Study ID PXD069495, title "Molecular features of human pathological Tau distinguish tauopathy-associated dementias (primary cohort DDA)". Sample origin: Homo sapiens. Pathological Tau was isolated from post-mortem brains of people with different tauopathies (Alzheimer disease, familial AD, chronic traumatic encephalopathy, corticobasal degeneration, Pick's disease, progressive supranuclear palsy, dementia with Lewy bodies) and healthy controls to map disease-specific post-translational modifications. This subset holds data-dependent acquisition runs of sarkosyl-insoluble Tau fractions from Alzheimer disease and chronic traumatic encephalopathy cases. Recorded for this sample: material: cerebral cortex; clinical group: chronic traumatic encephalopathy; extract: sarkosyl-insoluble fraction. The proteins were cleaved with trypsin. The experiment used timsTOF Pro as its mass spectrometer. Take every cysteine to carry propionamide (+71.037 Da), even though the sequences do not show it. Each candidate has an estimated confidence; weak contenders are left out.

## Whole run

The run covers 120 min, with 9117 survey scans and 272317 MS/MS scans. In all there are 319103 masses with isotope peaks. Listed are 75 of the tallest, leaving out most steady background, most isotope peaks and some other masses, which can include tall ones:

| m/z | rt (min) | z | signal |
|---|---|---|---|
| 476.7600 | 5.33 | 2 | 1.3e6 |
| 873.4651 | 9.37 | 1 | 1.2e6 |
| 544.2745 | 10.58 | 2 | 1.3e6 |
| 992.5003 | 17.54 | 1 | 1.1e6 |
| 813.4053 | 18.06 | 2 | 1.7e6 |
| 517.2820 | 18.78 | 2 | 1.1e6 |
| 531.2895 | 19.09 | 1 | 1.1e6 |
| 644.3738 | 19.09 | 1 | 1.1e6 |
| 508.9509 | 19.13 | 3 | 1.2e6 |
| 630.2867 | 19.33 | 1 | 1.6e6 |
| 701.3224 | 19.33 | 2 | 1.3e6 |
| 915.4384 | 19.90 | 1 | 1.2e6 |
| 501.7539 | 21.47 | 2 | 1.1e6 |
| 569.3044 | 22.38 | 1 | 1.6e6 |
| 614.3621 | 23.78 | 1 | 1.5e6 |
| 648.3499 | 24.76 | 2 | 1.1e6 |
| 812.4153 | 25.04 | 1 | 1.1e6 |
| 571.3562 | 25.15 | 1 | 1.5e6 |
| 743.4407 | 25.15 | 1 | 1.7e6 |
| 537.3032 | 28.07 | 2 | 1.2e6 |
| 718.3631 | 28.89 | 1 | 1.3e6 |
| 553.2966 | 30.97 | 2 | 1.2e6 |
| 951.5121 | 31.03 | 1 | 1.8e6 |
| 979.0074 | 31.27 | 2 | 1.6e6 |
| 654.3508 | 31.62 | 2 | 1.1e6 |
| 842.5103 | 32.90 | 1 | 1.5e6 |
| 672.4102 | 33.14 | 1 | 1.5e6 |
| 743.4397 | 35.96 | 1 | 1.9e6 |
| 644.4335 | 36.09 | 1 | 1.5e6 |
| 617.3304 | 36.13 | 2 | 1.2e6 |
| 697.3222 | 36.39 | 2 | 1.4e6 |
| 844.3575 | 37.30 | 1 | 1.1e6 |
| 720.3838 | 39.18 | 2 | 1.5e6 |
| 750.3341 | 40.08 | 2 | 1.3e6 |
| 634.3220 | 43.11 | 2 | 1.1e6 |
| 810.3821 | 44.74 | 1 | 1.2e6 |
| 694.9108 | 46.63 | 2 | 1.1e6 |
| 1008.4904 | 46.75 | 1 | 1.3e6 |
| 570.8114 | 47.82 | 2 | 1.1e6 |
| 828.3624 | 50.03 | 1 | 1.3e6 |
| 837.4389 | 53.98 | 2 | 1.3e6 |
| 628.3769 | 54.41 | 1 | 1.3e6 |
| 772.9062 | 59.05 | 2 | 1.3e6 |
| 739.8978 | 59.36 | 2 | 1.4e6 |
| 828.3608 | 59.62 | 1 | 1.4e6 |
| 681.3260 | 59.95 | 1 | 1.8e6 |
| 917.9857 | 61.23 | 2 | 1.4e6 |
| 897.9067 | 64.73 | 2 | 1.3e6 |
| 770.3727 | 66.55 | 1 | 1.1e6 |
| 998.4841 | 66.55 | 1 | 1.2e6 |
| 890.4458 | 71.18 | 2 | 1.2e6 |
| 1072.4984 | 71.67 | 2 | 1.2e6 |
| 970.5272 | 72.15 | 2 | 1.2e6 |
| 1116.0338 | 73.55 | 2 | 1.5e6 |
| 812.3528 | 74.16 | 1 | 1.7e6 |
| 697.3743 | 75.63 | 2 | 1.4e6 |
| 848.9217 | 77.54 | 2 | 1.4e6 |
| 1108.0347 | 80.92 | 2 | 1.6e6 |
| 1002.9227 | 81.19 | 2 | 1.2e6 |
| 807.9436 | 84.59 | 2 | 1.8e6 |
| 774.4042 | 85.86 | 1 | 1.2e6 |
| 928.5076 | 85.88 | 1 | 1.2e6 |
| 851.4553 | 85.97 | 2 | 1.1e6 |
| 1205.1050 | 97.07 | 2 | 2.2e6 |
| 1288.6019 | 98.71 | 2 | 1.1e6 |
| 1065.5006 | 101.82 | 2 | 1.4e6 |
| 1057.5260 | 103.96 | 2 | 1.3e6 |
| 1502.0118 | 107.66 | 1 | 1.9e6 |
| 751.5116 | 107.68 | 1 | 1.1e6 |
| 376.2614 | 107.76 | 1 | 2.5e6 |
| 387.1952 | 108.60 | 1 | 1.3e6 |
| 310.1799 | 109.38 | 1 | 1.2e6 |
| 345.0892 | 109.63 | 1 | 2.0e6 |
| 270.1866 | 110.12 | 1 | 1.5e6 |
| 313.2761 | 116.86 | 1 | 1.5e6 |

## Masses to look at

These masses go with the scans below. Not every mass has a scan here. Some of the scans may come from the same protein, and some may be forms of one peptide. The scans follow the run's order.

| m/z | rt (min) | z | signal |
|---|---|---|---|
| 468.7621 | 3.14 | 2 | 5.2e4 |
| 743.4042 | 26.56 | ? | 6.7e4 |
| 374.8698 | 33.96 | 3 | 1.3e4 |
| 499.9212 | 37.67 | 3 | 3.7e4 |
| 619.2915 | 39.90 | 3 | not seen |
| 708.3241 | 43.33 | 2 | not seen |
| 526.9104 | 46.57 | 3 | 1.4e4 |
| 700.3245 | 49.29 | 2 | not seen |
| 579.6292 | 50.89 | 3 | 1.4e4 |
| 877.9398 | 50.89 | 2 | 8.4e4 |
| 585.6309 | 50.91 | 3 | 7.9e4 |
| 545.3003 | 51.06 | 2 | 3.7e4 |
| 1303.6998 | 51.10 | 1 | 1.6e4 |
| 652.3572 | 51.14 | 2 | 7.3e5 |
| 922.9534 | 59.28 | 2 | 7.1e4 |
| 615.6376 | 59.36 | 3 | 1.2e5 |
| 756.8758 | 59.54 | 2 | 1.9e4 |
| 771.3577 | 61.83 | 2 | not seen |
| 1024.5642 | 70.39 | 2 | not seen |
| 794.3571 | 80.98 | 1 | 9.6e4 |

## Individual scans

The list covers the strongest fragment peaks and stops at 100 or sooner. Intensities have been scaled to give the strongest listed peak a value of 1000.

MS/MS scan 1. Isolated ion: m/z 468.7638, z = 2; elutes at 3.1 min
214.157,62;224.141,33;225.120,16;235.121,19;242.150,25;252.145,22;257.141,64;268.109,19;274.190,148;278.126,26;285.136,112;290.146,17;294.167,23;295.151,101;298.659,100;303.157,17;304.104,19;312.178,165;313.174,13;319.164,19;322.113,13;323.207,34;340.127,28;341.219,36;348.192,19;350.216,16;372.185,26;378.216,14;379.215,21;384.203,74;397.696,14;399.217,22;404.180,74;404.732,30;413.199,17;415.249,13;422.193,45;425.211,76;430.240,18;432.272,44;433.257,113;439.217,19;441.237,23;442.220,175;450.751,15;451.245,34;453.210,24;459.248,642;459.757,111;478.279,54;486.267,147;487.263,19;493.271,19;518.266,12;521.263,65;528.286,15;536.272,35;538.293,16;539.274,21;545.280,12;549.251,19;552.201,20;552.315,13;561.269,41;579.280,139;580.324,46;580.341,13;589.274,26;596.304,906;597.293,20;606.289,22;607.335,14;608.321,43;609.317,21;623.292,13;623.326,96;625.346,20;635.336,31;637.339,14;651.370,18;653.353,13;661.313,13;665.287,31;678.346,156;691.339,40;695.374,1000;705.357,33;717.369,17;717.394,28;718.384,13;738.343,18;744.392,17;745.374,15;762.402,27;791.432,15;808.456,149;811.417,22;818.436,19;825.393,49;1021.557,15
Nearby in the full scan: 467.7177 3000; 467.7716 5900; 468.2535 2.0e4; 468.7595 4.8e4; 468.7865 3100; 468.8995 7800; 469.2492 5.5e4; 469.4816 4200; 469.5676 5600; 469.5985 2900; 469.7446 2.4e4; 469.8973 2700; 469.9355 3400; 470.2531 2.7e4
Explained peaks:
312.178	y(2)
459.248	y(3)
596.304	y(4)
298.659	y(4) 2+
695.374	y(5)
348.192	y(5) 2+
808.456	y(6)
404.732	y(6) 2+
242.150	b(2)
341.219	b(3)
478.279	b(4)
625.346	b(5)
313.174	b(5) 2+
762.402	b(6)
294.167	y(2)-H2O
295.151	y(2)-NH3
441.237	y(3)-H2O
442.220	y(3)-NH3
579.280	y(4)-NH3
290.146	y(4)-NH3 2+
678.346	y(5)-NH3
791.432	y(6)-NH3
224.141	b(2)-H2O
225.120	b(2)-NH3
323.207	b(3)-H2O
607.335	b(5)-H2O
608.321	b(5)-NH3
744.392	b(6)-H2O
745.374	b(6)-NH3
214.157	a(2)
459.757	prec-H2O 2+
257.141	internal-HF-CO
285.136	internal-HF
350.216	internal-IVH
384.203	internal-VHF
422.193	internal-HFH
521.263	internal-VHFH
Match: QIVHFHR [99%]
From: Calcium/calmodulin-dependent protein kinase type II subunit alpha (CAMK2A, Q9UQM7)

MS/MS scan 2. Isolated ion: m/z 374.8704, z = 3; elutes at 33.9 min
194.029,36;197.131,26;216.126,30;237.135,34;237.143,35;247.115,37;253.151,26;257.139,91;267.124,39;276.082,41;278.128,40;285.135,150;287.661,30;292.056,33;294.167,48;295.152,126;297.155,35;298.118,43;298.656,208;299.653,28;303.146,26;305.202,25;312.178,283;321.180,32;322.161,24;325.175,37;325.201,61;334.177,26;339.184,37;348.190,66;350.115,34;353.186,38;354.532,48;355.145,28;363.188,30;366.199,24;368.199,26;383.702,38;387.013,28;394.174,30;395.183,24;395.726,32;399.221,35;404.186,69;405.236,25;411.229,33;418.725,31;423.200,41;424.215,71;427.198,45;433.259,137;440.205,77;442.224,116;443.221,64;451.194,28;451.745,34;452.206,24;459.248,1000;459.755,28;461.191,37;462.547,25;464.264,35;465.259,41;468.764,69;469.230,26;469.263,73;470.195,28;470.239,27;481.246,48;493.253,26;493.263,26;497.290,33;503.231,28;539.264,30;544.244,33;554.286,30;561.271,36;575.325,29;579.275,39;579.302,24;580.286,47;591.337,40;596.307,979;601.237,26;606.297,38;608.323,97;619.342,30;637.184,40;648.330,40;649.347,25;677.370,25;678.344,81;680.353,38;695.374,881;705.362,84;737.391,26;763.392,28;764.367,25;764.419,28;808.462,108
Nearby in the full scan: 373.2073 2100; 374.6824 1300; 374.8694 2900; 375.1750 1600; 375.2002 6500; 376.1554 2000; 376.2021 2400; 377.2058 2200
Compared with scan 1, the neutral mass is about 186.08 Da heavier. Shared peaks include scan 1's y(2), y(3), y(4), y(4) 2+, y(5), y(5) 2+ and y(6).
Explained peaks:
312.178	y(2)
459.248	y(3)
596.307	y(4)
298.656	y(4) 2+
695.374	y(5)
348.190	y(5) 2+
808.462	y(6)
468.764	y(7) 2+
294.167	y(2)-H2O
295.152	y(2)-NH3
442.224	y(3)-NH3
579.275	y(4)-NH3
678.344	y(5)-NH3
298.118	b(2)-NH3
237.135	internal-VH
257.139	internal-HF-CO
285.135	internal-HF
497.290	internal-IVHF
469.263	y(7) 2+ 13C
Match: WQIVHFHR [99%]
From: Calcium/calmodulin-dependent protein kinase type II subunit alpha (CAMK2A, Q9UQM7)

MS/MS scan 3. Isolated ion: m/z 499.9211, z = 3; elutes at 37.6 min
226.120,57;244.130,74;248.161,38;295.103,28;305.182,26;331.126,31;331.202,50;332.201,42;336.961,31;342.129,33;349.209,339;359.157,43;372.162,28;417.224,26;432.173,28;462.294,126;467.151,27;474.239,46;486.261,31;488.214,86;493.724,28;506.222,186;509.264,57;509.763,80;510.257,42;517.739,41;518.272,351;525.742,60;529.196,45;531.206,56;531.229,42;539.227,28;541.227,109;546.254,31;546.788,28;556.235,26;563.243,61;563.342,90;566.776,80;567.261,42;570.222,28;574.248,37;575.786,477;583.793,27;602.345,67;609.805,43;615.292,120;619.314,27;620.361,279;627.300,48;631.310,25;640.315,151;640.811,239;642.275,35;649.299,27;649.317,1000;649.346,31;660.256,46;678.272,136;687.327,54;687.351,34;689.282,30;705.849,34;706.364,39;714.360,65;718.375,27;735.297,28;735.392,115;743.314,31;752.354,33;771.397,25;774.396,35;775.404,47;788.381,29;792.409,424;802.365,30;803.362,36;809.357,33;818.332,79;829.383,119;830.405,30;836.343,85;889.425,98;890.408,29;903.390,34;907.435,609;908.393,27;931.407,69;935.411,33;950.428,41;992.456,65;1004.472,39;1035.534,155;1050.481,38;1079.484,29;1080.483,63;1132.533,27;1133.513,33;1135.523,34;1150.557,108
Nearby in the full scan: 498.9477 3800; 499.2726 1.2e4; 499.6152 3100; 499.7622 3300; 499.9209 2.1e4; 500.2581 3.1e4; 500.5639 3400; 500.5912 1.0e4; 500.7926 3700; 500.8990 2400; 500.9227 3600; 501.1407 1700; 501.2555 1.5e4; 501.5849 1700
Explained peaks:
248.161	y(2)
349.209	y(3)
462.294	y(4)
563.342	y(5)
620.361	y(6)
735.392	y(7)
792.409	y(8)
907.435	y(9)
1035.534	y(10)
518.272	y(10) 2+
1150.557	y(11)
575.786	y(11) 2+
649.317	y(12) 2+
935.411	b(9)
331.202	y(3)-H2O
602.345	y(6)-H2O
774.396	y(8)-H2O
889.425	y(9)-H2O
890.408	y(9)-NH3
509.264	y(10)-H2O 2+
509.763	y(10)-NH3 2+
566.776	y(11)-H2O 2+
640.315	y(12)-H2O 2+
640.811	y(12)-NH3 2+
244.130	internal-DK
331.126	internal-GDGT
359.157	internal-DKD
506.222	internal-FDKD
Match: SLFDKDGDGTITTK [99%]
From: Calmodulin-1 (CALM1, P0DP23)

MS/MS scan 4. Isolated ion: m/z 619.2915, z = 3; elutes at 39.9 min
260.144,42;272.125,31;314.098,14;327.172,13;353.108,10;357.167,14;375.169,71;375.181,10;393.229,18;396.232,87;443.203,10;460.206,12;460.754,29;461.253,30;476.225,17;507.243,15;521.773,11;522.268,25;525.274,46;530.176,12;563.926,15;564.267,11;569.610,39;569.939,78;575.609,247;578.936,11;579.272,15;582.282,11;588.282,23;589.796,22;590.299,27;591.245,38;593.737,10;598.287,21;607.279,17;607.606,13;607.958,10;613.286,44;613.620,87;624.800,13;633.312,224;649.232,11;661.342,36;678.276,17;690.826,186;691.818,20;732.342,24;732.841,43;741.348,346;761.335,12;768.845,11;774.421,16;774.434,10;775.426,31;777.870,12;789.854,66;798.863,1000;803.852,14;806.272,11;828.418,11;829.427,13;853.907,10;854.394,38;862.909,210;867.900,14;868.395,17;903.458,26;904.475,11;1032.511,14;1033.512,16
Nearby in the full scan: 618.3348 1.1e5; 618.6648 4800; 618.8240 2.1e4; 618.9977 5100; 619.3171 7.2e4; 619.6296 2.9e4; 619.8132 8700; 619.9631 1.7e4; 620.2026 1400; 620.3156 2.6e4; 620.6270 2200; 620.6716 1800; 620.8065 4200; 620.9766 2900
Explained peaks:
393.229	y(3)
522.268	y(4)
396.232	y(6) 2+
460.754	y(7) 2+
525.274	y(8) 2+
589.796	y(9) 2+
633.312	y(10) 2+
690.826	y(11) 2+
741.348	y(12) 2+
798.863	y(13) 2+
862.909	y(14) 2+
575.609	y(14) 3+
260.144	b(2)
375.169	b(3)
476.225	b(4)
591.245	b(5)
678.276	b(6)
661.342	y(5)-NH3
774.421	y(6)-NH3
1032.511	y(8)-NH3
624.800	y(10)-NH3 2+
732.342	y(12)-H2O 2+
732.841	y(12)-NH3 2+
789.854	y(13)-H2O 2+
853.907	y(14)-H2O 2+
854.394	y(14)-NH3 2+
613.286	prec-H2O 3+
613.620	prec-NH3 3+
460.206	internal-KDTD
461.253	y(7) 2+ 13C
590.299	y(9) 2+ 13C
1033.512	y(8)-NH3 13C
Match: MKDTDSEEEIREAFR [99%]
From: Calmodulin-1 (CALM1, P0DP23)

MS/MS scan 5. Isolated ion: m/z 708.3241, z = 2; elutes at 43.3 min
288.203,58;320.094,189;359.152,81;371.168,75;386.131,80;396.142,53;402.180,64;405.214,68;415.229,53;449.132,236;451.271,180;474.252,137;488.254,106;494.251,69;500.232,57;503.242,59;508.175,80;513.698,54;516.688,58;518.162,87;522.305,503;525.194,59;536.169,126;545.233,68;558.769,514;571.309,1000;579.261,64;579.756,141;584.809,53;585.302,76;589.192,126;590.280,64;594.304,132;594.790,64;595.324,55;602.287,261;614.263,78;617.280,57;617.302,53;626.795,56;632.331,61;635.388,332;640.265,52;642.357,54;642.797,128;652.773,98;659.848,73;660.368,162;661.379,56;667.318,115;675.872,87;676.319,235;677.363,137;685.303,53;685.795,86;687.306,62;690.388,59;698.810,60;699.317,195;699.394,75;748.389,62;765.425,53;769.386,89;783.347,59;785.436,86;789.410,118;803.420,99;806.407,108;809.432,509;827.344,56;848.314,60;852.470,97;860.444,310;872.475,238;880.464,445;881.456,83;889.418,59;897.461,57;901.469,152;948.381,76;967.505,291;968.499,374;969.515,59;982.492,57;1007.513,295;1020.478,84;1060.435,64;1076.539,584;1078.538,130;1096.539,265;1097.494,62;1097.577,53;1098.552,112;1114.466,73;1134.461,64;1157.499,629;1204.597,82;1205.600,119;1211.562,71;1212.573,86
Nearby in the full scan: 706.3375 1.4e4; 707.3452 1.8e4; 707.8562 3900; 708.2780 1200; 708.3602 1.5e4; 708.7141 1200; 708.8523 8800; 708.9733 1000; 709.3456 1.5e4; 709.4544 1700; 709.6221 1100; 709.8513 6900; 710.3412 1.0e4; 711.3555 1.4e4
Explained peaks:
288.203	y(2)
451.271	y(3)
522.305	y(4)
635.388	y(5)
809.432	y(6)
405.214	y(6) 2+
880.464	y(7)
967.505	y(8)
1096.539	y(9)
1211.562	y(10)
320.094	b(3)
449.132	b(4)
536.169	b(5)
1078.538	y(9)-H2O
518.162	b(5)-H2O
589.192	b(6)-H2O
508.175	a(5)
676.319	prec-CH4SO 2+
699.317	prec-H2O 2+
1212.573	y(10) 13C
Match: M(+15.99)GDESACIAYIR [99%]
From: Calcium/calmodulin-dependent protein kinase type II subunit alpha (CAMK2A, Q9UQM7)

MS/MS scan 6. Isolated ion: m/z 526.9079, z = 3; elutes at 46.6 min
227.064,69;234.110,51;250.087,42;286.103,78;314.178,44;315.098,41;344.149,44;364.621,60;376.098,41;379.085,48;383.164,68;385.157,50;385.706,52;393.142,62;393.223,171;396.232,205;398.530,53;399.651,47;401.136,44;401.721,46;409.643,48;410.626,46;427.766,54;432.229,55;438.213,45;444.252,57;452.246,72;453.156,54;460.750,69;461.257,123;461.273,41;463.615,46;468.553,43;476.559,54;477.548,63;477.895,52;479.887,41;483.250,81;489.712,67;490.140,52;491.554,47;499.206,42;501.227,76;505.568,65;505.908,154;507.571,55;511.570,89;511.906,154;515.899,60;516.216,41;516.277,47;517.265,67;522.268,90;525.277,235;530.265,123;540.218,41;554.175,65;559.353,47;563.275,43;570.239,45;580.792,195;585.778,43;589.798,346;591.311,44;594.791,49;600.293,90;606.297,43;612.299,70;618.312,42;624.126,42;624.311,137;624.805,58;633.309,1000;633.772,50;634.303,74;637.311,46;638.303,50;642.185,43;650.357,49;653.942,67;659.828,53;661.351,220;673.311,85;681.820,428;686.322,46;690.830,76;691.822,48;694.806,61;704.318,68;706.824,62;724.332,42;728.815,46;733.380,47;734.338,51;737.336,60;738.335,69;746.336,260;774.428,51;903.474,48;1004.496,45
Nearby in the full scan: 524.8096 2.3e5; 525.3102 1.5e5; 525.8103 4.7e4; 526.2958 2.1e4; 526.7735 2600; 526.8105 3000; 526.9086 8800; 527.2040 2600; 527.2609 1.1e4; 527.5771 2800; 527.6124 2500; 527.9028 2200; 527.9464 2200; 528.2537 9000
Explained peaks:
393.223	y(3)
522.268	y(4)
396.232	y(6) 2+
460.750	y(7) 2+
525.277	y(8) 2+
589.798	y(9) 2+
633.309	y(10) 2+
681.820	y(11) 2+
401.136	b(4)
661.351	y(5)-NH3
774.428	y(6)-NH3
903.474	y(7)-NH3
452.246	y(7)-NH3 2+
516.277	y(8)-H2O 2+
580.792	y(9)-H2O 2+
624.311	y(10)-H2O 2+
624.805	y(10)-NH3 2+
673.311	y(11)-NH3 2+
286.103	a(3)
Match: DTD(-18.01)SEEEIREAFR [45%]; DTDSE(-18.01)EEIREAFR [15%]; DTDS(-18.01)EEEIREAFR [15%]; DT(-18.01)DSEEEIREAFR [5%]
Positional isomers that this scan does not fully resolve.
From: Calmodulin-1 (CALM1, P0DP23), if the peptide is right

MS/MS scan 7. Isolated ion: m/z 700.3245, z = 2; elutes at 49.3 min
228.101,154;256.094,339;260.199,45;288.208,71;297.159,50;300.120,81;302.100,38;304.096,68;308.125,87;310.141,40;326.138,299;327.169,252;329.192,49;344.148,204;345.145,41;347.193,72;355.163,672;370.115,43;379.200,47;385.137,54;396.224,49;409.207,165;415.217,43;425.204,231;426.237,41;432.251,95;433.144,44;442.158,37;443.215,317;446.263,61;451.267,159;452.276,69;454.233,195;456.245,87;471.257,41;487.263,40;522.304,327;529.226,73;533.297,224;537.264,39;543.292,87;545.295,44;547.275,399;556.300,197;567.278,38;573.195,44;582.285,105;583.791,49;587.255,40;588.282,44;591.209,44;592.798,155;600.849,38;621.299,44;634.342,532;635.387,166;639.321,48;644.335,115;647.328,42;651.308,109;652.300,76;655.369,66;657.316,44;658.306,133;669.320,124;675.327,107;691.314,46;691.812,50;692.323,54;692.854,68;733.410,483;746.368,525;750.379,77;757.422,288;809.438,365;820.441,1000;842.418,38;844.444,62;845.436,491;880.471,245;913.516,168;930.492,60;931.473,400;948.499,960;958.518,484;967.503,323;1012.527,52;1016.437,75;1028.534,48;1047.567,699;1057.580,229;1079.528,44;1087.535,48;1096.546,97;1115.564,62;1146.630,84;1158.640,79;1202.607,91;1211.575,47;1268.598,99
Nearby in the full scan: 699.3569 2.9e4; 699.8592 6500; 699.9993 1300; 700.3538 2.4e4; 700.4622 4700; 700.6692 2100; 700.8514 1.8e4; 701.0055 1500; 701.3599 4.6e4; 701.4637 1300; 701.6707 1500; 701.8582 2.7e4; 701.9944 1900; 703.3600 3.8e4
Against scan 5, the neutral mass is about 16.00 Da lighter. Recurring here: scan 5's y(3), y(4), y(5), y(6), y(7), y(8), y(9) and y(10). Moved by the same mass: that scan's b(3) to 304.096, b(4) to 433.144.
Explained peaks:
451.267	y(3)
522.304	y(4)
635.387	y(5)
809.438	y(6)
880.471	y(7)
967.503	y(8)
1096.546	y(9)
1211.575	y(10)
1268.598	y(11)
304.096	b(3)
433.144	b(4)
591.209	b(6)
1079.528	y(9)-NH3
573.195	b(6)-H2O
691.314	prec-H2O 2+
691.812	prec-NH3 2+
Match: MGDESACIAYIR [90%]
From: Calcium/calmodulin-dependent protein kinase type II subunit alpha (CAMK2A, Q9UQM7)

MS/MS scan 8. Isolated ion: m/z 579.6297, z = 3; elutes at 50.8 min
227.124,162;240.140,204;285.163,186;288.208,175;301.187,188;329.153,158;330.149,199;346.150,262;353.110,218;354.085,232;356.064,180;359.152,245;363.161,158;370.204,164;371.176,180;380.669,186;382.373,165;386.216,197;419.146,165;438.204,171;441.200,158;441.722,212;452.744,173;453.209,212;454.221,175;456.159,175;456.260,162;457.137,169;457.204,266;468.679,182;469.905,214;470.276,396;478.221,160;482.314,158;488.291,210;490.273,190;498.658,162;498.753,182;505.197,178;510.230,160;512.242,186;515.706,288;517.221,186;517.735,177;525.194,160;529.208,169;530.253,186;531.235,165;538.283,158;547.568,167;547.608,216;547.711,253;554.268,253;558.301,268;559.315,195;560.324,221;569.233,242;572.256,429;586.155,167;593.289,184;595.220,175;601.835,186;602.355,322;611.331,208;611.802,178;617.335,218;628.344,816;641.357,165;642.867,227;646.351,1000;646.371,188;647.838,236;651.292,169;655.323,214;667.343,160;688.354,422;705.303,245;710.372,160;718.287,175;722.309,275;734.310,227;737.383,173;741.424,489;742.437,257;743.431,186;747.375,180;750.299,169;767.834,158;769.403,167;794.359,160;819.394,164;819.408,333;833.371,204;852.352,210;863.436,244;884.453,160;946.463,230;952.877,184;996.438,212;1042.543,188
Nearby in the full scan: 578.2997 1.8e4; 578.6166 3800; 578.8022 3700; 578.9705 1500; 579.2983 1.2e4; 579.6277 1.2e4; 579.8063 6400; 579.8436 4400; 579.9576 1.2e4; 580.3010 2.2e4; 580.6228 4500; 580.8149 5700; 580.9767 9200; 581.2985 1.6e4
Explained peaks:
288.208	y(2)
488.291	y(4)
559.315	y(5)
628.344	y(6)
741.424	y(7)
452.744	y(8) 2+
538.283	y(10) 2+
688.354	y(13) 2+
819.394	y(15) 2+
490.273	b(4)
833.371	b(8)
996.438	b(9)
470.276	y(4)-H2O
Match: VFDKDGNGYIS(-18.01)AAELR [60%]; VFDKDGNGYISAAE(-18.01)LR [20%]
Positional isomers that this scan does not fully resolve.
From: Calmodulin-1 (CALM1, P0DP23)

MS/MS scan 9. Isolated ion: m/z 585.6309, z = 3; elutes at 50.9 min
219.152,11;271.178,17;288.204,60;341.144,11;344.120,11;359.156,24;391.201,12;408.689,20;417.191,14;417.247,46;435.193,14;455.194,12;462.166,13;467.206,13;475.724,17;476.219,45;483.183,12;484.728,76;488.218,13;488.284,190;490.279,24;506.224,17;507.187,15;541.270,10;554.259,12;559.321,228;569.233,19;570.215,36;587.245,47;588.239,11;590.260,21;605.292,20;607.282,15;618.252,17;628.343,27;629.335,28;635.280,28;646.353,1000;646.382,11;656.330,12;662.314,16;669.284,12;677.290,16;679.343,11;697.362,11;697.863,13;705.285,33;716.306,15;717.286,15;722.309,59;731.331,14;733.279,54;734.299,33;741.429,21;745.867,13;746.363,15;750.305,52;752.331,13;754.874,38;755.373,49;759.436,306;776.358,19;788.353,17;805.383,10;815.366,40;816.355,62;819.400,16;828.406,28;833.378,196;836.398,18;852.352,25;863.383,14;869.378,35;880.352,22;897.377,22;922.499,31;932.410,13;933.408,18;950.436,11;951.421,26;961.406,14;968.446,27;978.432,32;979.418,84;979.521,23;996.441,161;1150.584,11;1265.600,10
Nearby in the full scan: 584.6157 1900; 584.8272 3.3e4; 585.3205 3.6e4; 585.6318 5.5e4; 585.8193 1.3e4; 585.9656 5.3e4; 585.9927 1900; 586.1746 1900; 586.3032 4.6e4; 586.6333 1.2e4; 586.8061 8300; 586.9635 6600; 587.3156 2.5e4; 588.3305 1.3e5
Explained peaks:
288.204	y(2)
417.247	y(3)
488.284	y(4)
559.321	y(5)
646.353	y(6)
759.436	y(7)
922.499	y(8)
979.521	y(9)
1150.584	y(11)
697.362	y(13) 2+
754.874	y(14) 2+
828.406	y(15) 2+
605.292	b(5)
662.314	b(6)
776.358	b(7)
833.378	b(8)
417.191	b(8) 2+
996.441	b(9)
271.178	y(2)-NH3
628.343	y(6)-H2O
741.429	y(7)-H2O
745.867	y(14)-H2O 2+
746.363	y(14)-NH3 2+
819.400	y(15)-H2O 2+
815.366	b(8)-H2O
816.355	b(8)-NH3
978.432	b(9)-H2O
979.418	b(9)-NH3
219.152	a(2)
805.383	a(8)
968.446	a(9)
344.120	internal-DGNG
359.156	internal-DKD
506.224	internal-FDKD
697.863	y(13) 2+ 13C
755.373	y(14) 2+ 13C
Match: VFDKDGNGYISAAELR [99%]
From: Calmodulin-1 (CALM1, P0DP23)

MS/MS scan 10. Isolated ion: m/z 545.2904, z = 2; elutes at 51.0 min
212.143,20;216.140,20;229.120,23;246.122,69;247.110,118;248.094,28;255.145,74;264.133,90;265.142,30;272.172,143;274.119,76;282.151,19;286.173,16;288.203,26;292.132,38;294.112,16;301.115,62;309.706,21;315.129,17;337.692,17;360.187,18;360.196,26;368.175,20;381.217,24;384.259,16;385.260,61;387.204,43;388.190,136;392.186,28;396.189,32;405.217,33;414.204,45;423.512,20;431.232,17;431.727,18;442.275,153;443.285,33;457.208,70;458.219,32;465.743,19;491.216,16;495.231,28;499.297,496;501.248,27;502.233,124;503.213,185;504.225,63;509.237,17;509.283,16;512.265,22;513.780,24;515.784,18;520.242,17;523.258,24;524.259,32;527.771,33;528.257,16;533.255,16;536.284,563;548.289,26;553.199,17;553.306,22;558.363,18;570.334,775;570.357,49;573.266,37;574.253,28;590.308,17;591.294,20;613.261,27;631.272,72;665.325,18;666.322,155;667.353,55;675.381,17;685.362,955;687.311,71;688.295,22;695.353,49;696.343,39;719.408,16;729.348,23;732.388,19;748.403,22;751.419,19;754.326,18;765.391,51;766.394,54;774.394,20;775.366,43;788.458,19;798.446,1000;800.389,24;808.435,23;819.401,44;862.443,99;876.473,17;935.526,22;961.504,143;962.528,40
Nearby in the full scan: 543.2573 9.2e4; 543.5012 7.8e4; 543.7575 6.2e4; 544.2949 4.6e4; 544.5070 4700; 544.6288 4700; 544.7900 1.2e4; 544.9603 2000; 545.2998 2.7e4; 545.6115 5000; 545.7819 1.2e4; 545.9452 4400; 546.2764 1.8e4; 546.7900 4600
Explained peaks:
272.172	y(2)
385.260	y(3)
442.275	y(4)
499.297	y(5)
570.334	y(6)
685.362	y(7)
798.446	y(8)
961.504	y(9)
292.132	b(2)
405.217	b(3)
520.242	b(4)
255.145	y(2)-NH3
553.306	y(6)-NH3
667.353	y(7)-H2O
274.119	b(2)-H2O
387.204	b(3)-H2O
388.190	b(3)-NH3
502.233	b(4)-H2O
503.213	b(4)-NH3
573.266	b(5)-H2O
574.253	b(5)-NH3
631.272	b(6)-NH3
687.311	b(7)-H2O
688.295	b(7)-NH3
800.389	b(8)-H2O
264.133	a(2)
536.284	prec-H2O 2+
229.120	internal-LD
301.115	internal-DAGG
Match: QYLDAGGIPR [99%]
From: Calcium/calmodulin-dependent protein kinase type II subunit alpha (CAMK2A, Q9UQM7)

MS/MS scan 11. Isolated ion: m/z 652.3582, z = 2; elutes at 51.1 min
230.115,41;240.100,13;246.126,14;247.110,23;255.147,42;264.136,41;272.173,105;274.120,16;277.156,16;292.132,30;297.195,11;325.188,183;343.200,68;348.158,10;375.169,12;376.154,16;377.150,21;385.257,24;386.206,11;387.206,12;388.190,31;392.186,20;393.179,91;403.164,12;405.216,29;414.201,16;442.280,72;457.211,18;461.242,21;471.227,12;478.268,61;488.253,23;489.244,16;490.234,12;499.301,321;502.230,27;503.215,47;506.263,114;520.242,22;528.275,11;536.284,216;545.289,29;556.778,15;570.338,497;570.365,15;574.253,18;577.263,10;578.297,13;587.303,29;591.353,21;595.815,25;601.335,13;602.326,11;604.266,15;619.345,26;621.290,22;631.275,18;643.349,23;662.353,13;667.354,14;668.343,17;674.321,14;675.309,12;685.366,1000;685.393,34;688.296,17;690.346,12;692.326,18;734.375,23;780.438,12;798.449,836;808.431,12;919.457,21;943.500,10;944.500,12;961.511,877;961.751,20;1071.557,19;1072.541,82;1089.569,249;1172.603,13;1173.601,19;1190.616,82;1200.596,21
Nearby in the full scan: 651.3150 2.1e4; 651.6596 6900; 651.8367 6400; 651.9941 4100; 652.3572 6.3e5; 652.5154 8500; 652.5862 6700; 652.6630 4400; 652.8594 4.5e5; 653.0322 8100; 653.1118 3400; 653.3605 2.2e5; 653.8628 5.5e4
Relative to scan 10, this peptide measures about 214.14 Da heavier. Shared peaks include scan 10's y(2), y(3), y(4), y(5), y(6), y(7), y(8) and y(9). Shifted by that mass: scan 10's b(2) to 506.263 (b(4) here), b(3) to 619.345 (b(5) here), b(4) to 734.375 (b(6) here).
Explained peaks:
272.173	y(2)
385.257	y(3)
442.280	y(4)
499.301	y(5)
570.338	y(6)
685.366	y(7)
798.449	y(8)
961.511	y(9)
1089.569	y(10)
545.289	y(10) 2+
1190.616	y(11)
595.815	y(11) 2+
343.200	b(3)
506.263	b(4)
619.345	b(5)
734.375	b(6)
919.457	b(9)
255.147	y(2)-NH3
277.156	y(6)-NH3 2+
667.354	y(7)-H2O
668.343	y(7)-NH3
780.438	y(8)-H2O
943.500	y(9)-H2O
1071.557	y(10)-H2O
1072.541	y(10)-NH3
536.284	y(10)-H2O 2+
1172.603	y(11)-H2O
1173.601	y(11)-NH3
587.303	y(11)-NH3 2+
325.188	b(3)-H2O
488.253	b(4)-H2O
601.335	b(5)-H2O
602.326	b(5)-NH3
478.268	a(4)
591.353	a(5)
643.349	prec-H2O 2+
230.115	internal-TQ
264.136	internal-QY-CO
292.132	internal-QY
375.169	internal-TQY-H2O
392.186	internal-YLD
393.179	internal-TQY
405.216	internal-QYL
520.242	internal-QYLD
944.500	y(9)-H2O 13C
Match: ITQYLDAGGIPR [99%]
From: Calcium/calmodulin-dependent protein kinase type II subunit alpha (CAMK2A, Q9UQM7)

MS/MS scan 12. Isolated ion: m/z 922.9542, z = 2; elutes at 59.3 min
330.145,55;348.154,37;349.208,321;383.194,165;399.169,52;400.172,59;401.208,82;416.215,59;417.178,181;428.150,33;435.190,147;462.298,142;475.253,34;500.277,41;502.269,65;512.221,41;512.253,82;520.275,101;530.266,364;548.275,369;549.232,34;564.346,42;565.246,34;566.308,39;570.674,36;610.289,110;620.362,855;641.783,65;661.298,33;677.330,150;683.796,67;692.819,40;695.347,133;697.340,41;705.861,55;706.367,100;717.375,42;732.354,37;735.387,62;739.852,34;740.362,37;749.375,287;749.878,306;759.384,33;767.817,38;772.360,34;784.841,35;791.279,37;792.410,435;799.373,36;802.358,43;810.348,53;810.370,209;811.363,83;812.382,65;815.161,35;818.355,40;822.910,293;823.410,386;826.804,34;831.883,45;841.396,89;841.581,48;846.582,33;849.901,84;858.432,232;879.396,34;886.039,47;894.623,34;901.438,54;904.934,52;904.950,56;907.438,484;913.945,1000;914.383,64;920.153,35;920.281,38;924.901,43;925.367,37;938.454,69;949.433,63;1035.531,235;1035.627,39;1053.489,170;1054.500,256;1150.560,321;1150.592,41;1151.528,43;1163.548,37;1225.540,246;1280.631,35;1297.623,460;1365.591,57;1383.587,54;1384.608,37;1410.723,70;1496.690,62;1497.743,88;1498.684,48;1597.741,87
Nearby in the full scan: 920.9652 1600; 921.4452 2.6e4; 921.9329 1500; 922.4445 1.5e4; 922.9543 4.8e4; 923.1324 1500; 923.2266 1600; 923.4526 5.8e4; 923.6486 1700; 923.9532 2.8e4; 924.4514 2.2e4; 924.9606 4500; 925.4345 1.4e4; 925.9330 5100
Against scan 3, this peptide measures about 347.15 Da heavier. Shared peaks include scan 3's y(3), y(6), y(7), y(8), y(9), y(10) and y(11). Moved by the same mass, divided by the ion's charge: scan 3's y(11) 2+ to 749.375 (y(14) 2+ here), y(12) 2+ to 822.910 (y(15) 2+ here).
Explained peaks:
349.208	y(3)
620.362	y(6)
735.387	y(7)
792.410	y(8)
907.438	y(9)
1035.531	y(10)
1150.560	y(11)
1297.623	y(12)
1410.723	y(13)
705.861	y(13) 2+
1497.743	y(14)
749.375	y(14) 2+
822.910	y(15) 2+
858.432	y(16) 2+
348.154	b(3)
435.190	b(4)
548.275	b(5)
695.347	b(6)
810.370	b(7)
938.454	b(8)
1053.489	b(9)
1225.540	b(11)
641.783	b(12) 2+
1496.690	b(14)
1597.741	b(15)
799.373	b(15) 2+
849.901	b(16) 2+
717.375	y(7)-H2O
697.340	y(13)-NH3 2+
330.145	b(3)-H2O
417.178	b(4)-H2O
530.266	b(5)-H2O
677.330	b(6)-H2O
1365.591	b(13)-H2O
683.796	b(13)-NH3 2+
520.275	a(5)
913.945	prec-H2O 2+
749.878	y(14) 2+ 13C
823.410	y(15) 2+ 13C
Match: EAFSLFDKDGDGTITTK [99%]
From: Calmodulin-1 (CALM1, P0DP23)

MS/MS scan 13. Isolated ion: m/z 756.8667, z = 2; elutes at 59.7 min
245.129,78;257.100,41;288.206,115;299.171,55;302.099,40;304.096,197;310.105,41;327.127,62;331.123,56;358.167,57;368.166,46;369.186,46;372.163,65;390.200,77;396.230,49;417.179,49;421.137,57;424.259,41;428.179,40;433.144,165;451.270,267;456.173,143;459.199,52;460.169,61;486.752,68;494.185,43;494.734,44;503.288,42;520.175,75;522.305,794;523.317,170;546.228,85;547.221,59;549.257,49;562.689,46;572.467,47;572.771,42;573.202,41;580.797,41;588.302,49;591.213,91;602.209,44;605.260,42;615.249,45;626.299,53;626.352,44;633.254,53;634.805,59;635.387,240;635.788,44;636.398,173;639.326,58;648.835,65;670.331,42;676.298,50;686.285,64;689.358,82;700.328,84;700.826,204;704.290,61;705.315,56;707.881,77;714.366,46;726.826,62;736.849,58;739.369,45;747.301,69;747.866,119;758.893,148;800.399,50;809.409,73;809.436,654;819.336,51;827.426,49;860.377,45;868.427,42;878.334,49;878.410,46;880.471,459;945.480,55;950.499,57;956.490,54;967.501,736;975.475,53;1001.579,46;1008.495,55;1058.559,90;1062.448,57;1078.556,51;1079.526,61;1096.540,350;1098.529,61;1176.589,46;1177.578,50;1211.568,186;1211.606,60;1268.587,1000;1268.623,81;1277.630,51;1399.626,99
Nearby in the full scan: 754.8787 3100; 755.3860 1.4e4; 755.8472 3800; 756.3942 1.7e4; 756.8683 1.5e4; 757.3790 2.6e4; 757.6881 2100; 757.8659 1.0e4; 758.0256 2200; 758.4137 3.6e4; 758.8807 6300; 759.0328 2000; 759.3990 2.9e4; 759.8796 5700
Relative to scan 7, this peptide measures about 113.08 Da heavier. The peaks in common include that scan's y(4), y(5), y(6), y(7), y(8), y(9), y(10) and y(11). Moved by the same mass: that scan's b(3) to 417.179 (b(4) here), b(4) to 546.228 (b(5) here), b(6) to 704.290 (b(7) here).
Explained peaks:
288.206	y(2)
451.270	y(3)
522.305	y(4)
635.387	y(5)
809.436	y(6)
880.471	y(7)
967.501	y(8)
1096.540	y(9)
1211.568	y(10)
1268.587	y(11)
634.805	y(11) 2+
1399.626	y(12)
700.328	y(12) 2+
245.129	b(2)
417.179	b(4)
546.228	b(5)
633.254	b(6)
704.290	b(7)
878.334	b(8)
1062.448	b(10)
1078.556	y(9)-H2O
1079.526	y(9)-NH3
626.299	y(11)-NH3 2+
615.249	b(6)-H2O
686.285	b(7)-H2O
605.260	a(6)
676.298	a(7)
747.866	prec-H2O 2+
302.099	internal-GDE
304.096	internal-MGD
Match: LMGDESACIAYIR [99%]
From: Calcium/calmodulin-dependent protein kinase type II subunit alpha (CAMK2A, Q9UQM7)

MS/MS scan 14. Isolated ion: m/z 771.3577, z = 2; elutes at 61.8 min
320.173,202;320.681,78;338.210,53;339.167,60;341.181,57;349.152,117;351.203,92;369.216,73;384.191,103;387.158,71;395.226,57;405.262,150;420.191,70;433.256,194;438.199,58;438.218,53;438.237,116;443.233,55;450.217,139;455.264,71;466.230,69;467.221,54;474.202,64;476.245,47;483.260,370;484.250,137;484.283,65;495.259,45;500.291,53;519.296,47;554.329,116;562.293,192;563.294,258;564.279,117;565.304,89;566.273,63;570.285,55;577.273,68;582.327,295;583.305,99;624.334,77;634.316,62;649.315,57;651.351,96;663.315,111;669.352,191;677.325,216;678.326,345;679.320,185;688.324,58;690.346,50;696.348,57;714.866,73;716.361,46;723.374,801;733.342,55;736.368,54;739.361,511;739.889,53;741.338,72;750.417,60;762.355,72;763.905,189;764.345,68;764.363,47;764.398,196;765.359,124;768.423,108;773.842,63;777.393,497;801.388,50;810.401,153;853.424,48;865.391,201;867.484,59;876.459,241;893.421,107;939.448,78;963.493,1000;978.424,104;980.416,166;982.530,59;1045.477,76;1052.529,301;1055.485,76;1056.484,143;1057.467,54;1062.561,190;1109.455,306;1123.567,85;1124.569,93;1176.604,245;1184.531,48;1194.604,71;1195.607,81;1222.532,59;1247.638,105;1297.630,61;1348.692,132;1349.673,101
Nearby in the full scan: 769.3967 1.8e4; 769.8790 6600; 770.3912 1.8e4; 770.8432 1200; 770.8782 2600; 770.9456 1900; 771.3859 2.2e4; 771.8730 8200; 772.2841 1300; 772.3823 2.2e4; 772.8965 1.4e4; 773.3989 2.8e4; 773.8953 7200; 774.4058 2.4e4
Explained peaks: none made
Match: none found

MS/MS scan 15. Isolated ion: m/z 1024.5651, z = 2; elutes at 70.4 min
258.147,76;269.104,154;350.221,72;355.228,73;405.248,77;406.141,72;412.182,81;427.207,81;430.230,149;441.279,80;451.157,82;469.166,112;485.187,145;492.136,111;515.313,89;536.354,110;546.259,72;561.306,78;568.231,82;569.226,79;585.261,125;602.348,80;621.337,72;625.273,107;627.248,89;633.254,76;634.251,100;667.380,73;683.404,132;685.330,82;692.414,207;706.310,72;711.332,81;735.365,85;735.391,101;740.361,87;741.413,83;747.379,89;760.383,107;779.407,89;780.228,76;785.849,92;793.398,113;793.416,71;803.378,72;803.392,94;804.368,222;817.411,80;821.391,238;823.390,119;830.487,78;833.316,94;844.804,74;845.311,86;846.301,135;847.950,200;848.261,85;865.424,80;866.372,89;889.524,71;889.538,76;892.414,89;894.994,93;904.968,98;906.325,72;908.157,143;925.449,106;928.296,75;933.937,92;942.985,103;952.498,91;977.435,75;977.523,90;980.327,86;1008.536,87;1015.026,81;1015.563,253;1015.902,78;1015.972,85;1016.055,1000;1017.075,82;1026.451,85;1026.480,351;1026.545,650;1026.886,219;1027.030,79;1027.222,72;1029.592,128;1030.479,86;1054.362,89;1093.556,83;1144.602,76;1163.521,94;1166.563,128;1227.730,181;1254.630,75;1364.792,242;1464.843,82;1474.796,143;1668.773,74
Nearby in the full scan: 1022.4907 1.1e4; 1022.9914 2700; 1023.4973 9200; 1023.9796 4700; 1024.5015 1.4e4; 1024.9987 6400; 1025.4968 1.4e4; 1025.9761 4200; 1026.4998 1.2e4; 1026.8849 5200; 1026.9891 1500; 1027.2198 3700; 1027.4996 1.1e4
Explained peaks: none made
Match: unknown

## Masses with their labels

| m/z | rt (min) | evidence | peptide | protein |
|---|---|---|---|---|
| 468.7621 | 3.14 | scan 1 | QIVHFHR | CAMK2A |
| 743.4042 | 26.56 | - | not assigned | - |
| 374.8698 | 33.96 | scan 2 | WQIVHFHR | CAMK2A |
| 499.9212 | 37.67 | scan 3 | SLFDKDGDGTITTK | CALM1 |
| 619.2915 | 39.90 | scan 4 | MKDTDSEEEIREAFR | CALM1 |
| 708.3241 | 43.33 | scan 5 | M(+15.99)GDESACIAYIR | CAMK2A |
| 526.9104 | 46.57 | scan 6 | DTD(-18.01)SEEEIREAFR (only a guess) | CALM1, if the peptide is right |
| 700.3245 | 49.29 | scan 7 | MGDESACIAYIR | CAMK2A |
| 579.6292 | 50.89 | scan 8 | VFDKDGNGYIS(-18.01)AAELR (site uncertain) | CALM1 |
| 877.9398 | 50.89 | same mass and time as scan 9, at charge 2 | VFDKDGNGYISAAELR | CALM1 |
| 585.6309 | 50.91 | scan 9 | VFDKDGNGYISAAELR | CALM1 |
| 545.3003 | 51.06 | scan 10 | QYLDAGGIPR | CAMK2A |
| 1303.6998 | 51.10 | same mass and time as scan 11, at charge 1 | ITQYLDAGGIPR | CAMK2A |
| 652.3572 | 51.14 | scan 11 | ITQYLDAGGIPR | CAMK2A |
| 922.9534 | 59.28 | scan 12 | EAFSLFDKDGDGTITTK | CALM1 |
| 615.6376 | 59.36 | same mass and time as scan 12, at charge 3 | EAFSLFDKDGDGTITTK | CALM1 |
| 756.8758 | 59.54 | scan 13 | LMGDESACIAYIR | CAMK2A |
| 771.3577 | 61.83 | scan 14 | not assigned | - |
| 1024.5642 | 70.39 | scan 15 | not assigned | - |
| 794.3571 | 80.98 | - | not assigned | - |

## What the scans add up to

- Scans 1, 2, 5, 7, 10, 11 and 13: 6 peptides of Calcium/calmodulin-dependent protein kinase type II subunit alpha (CAMK2A, Q9UQM7). These scans cover residues 421-445 and 462-469 of its 478 residues.
- Scans 3, 4, 8, 9 and 12: 4 peptides of Calmodulin-1 (CALM1, P0DP23). These scans cover residues 15-31 and 77-107 of its 149 residues. Scan 6 may belong here too.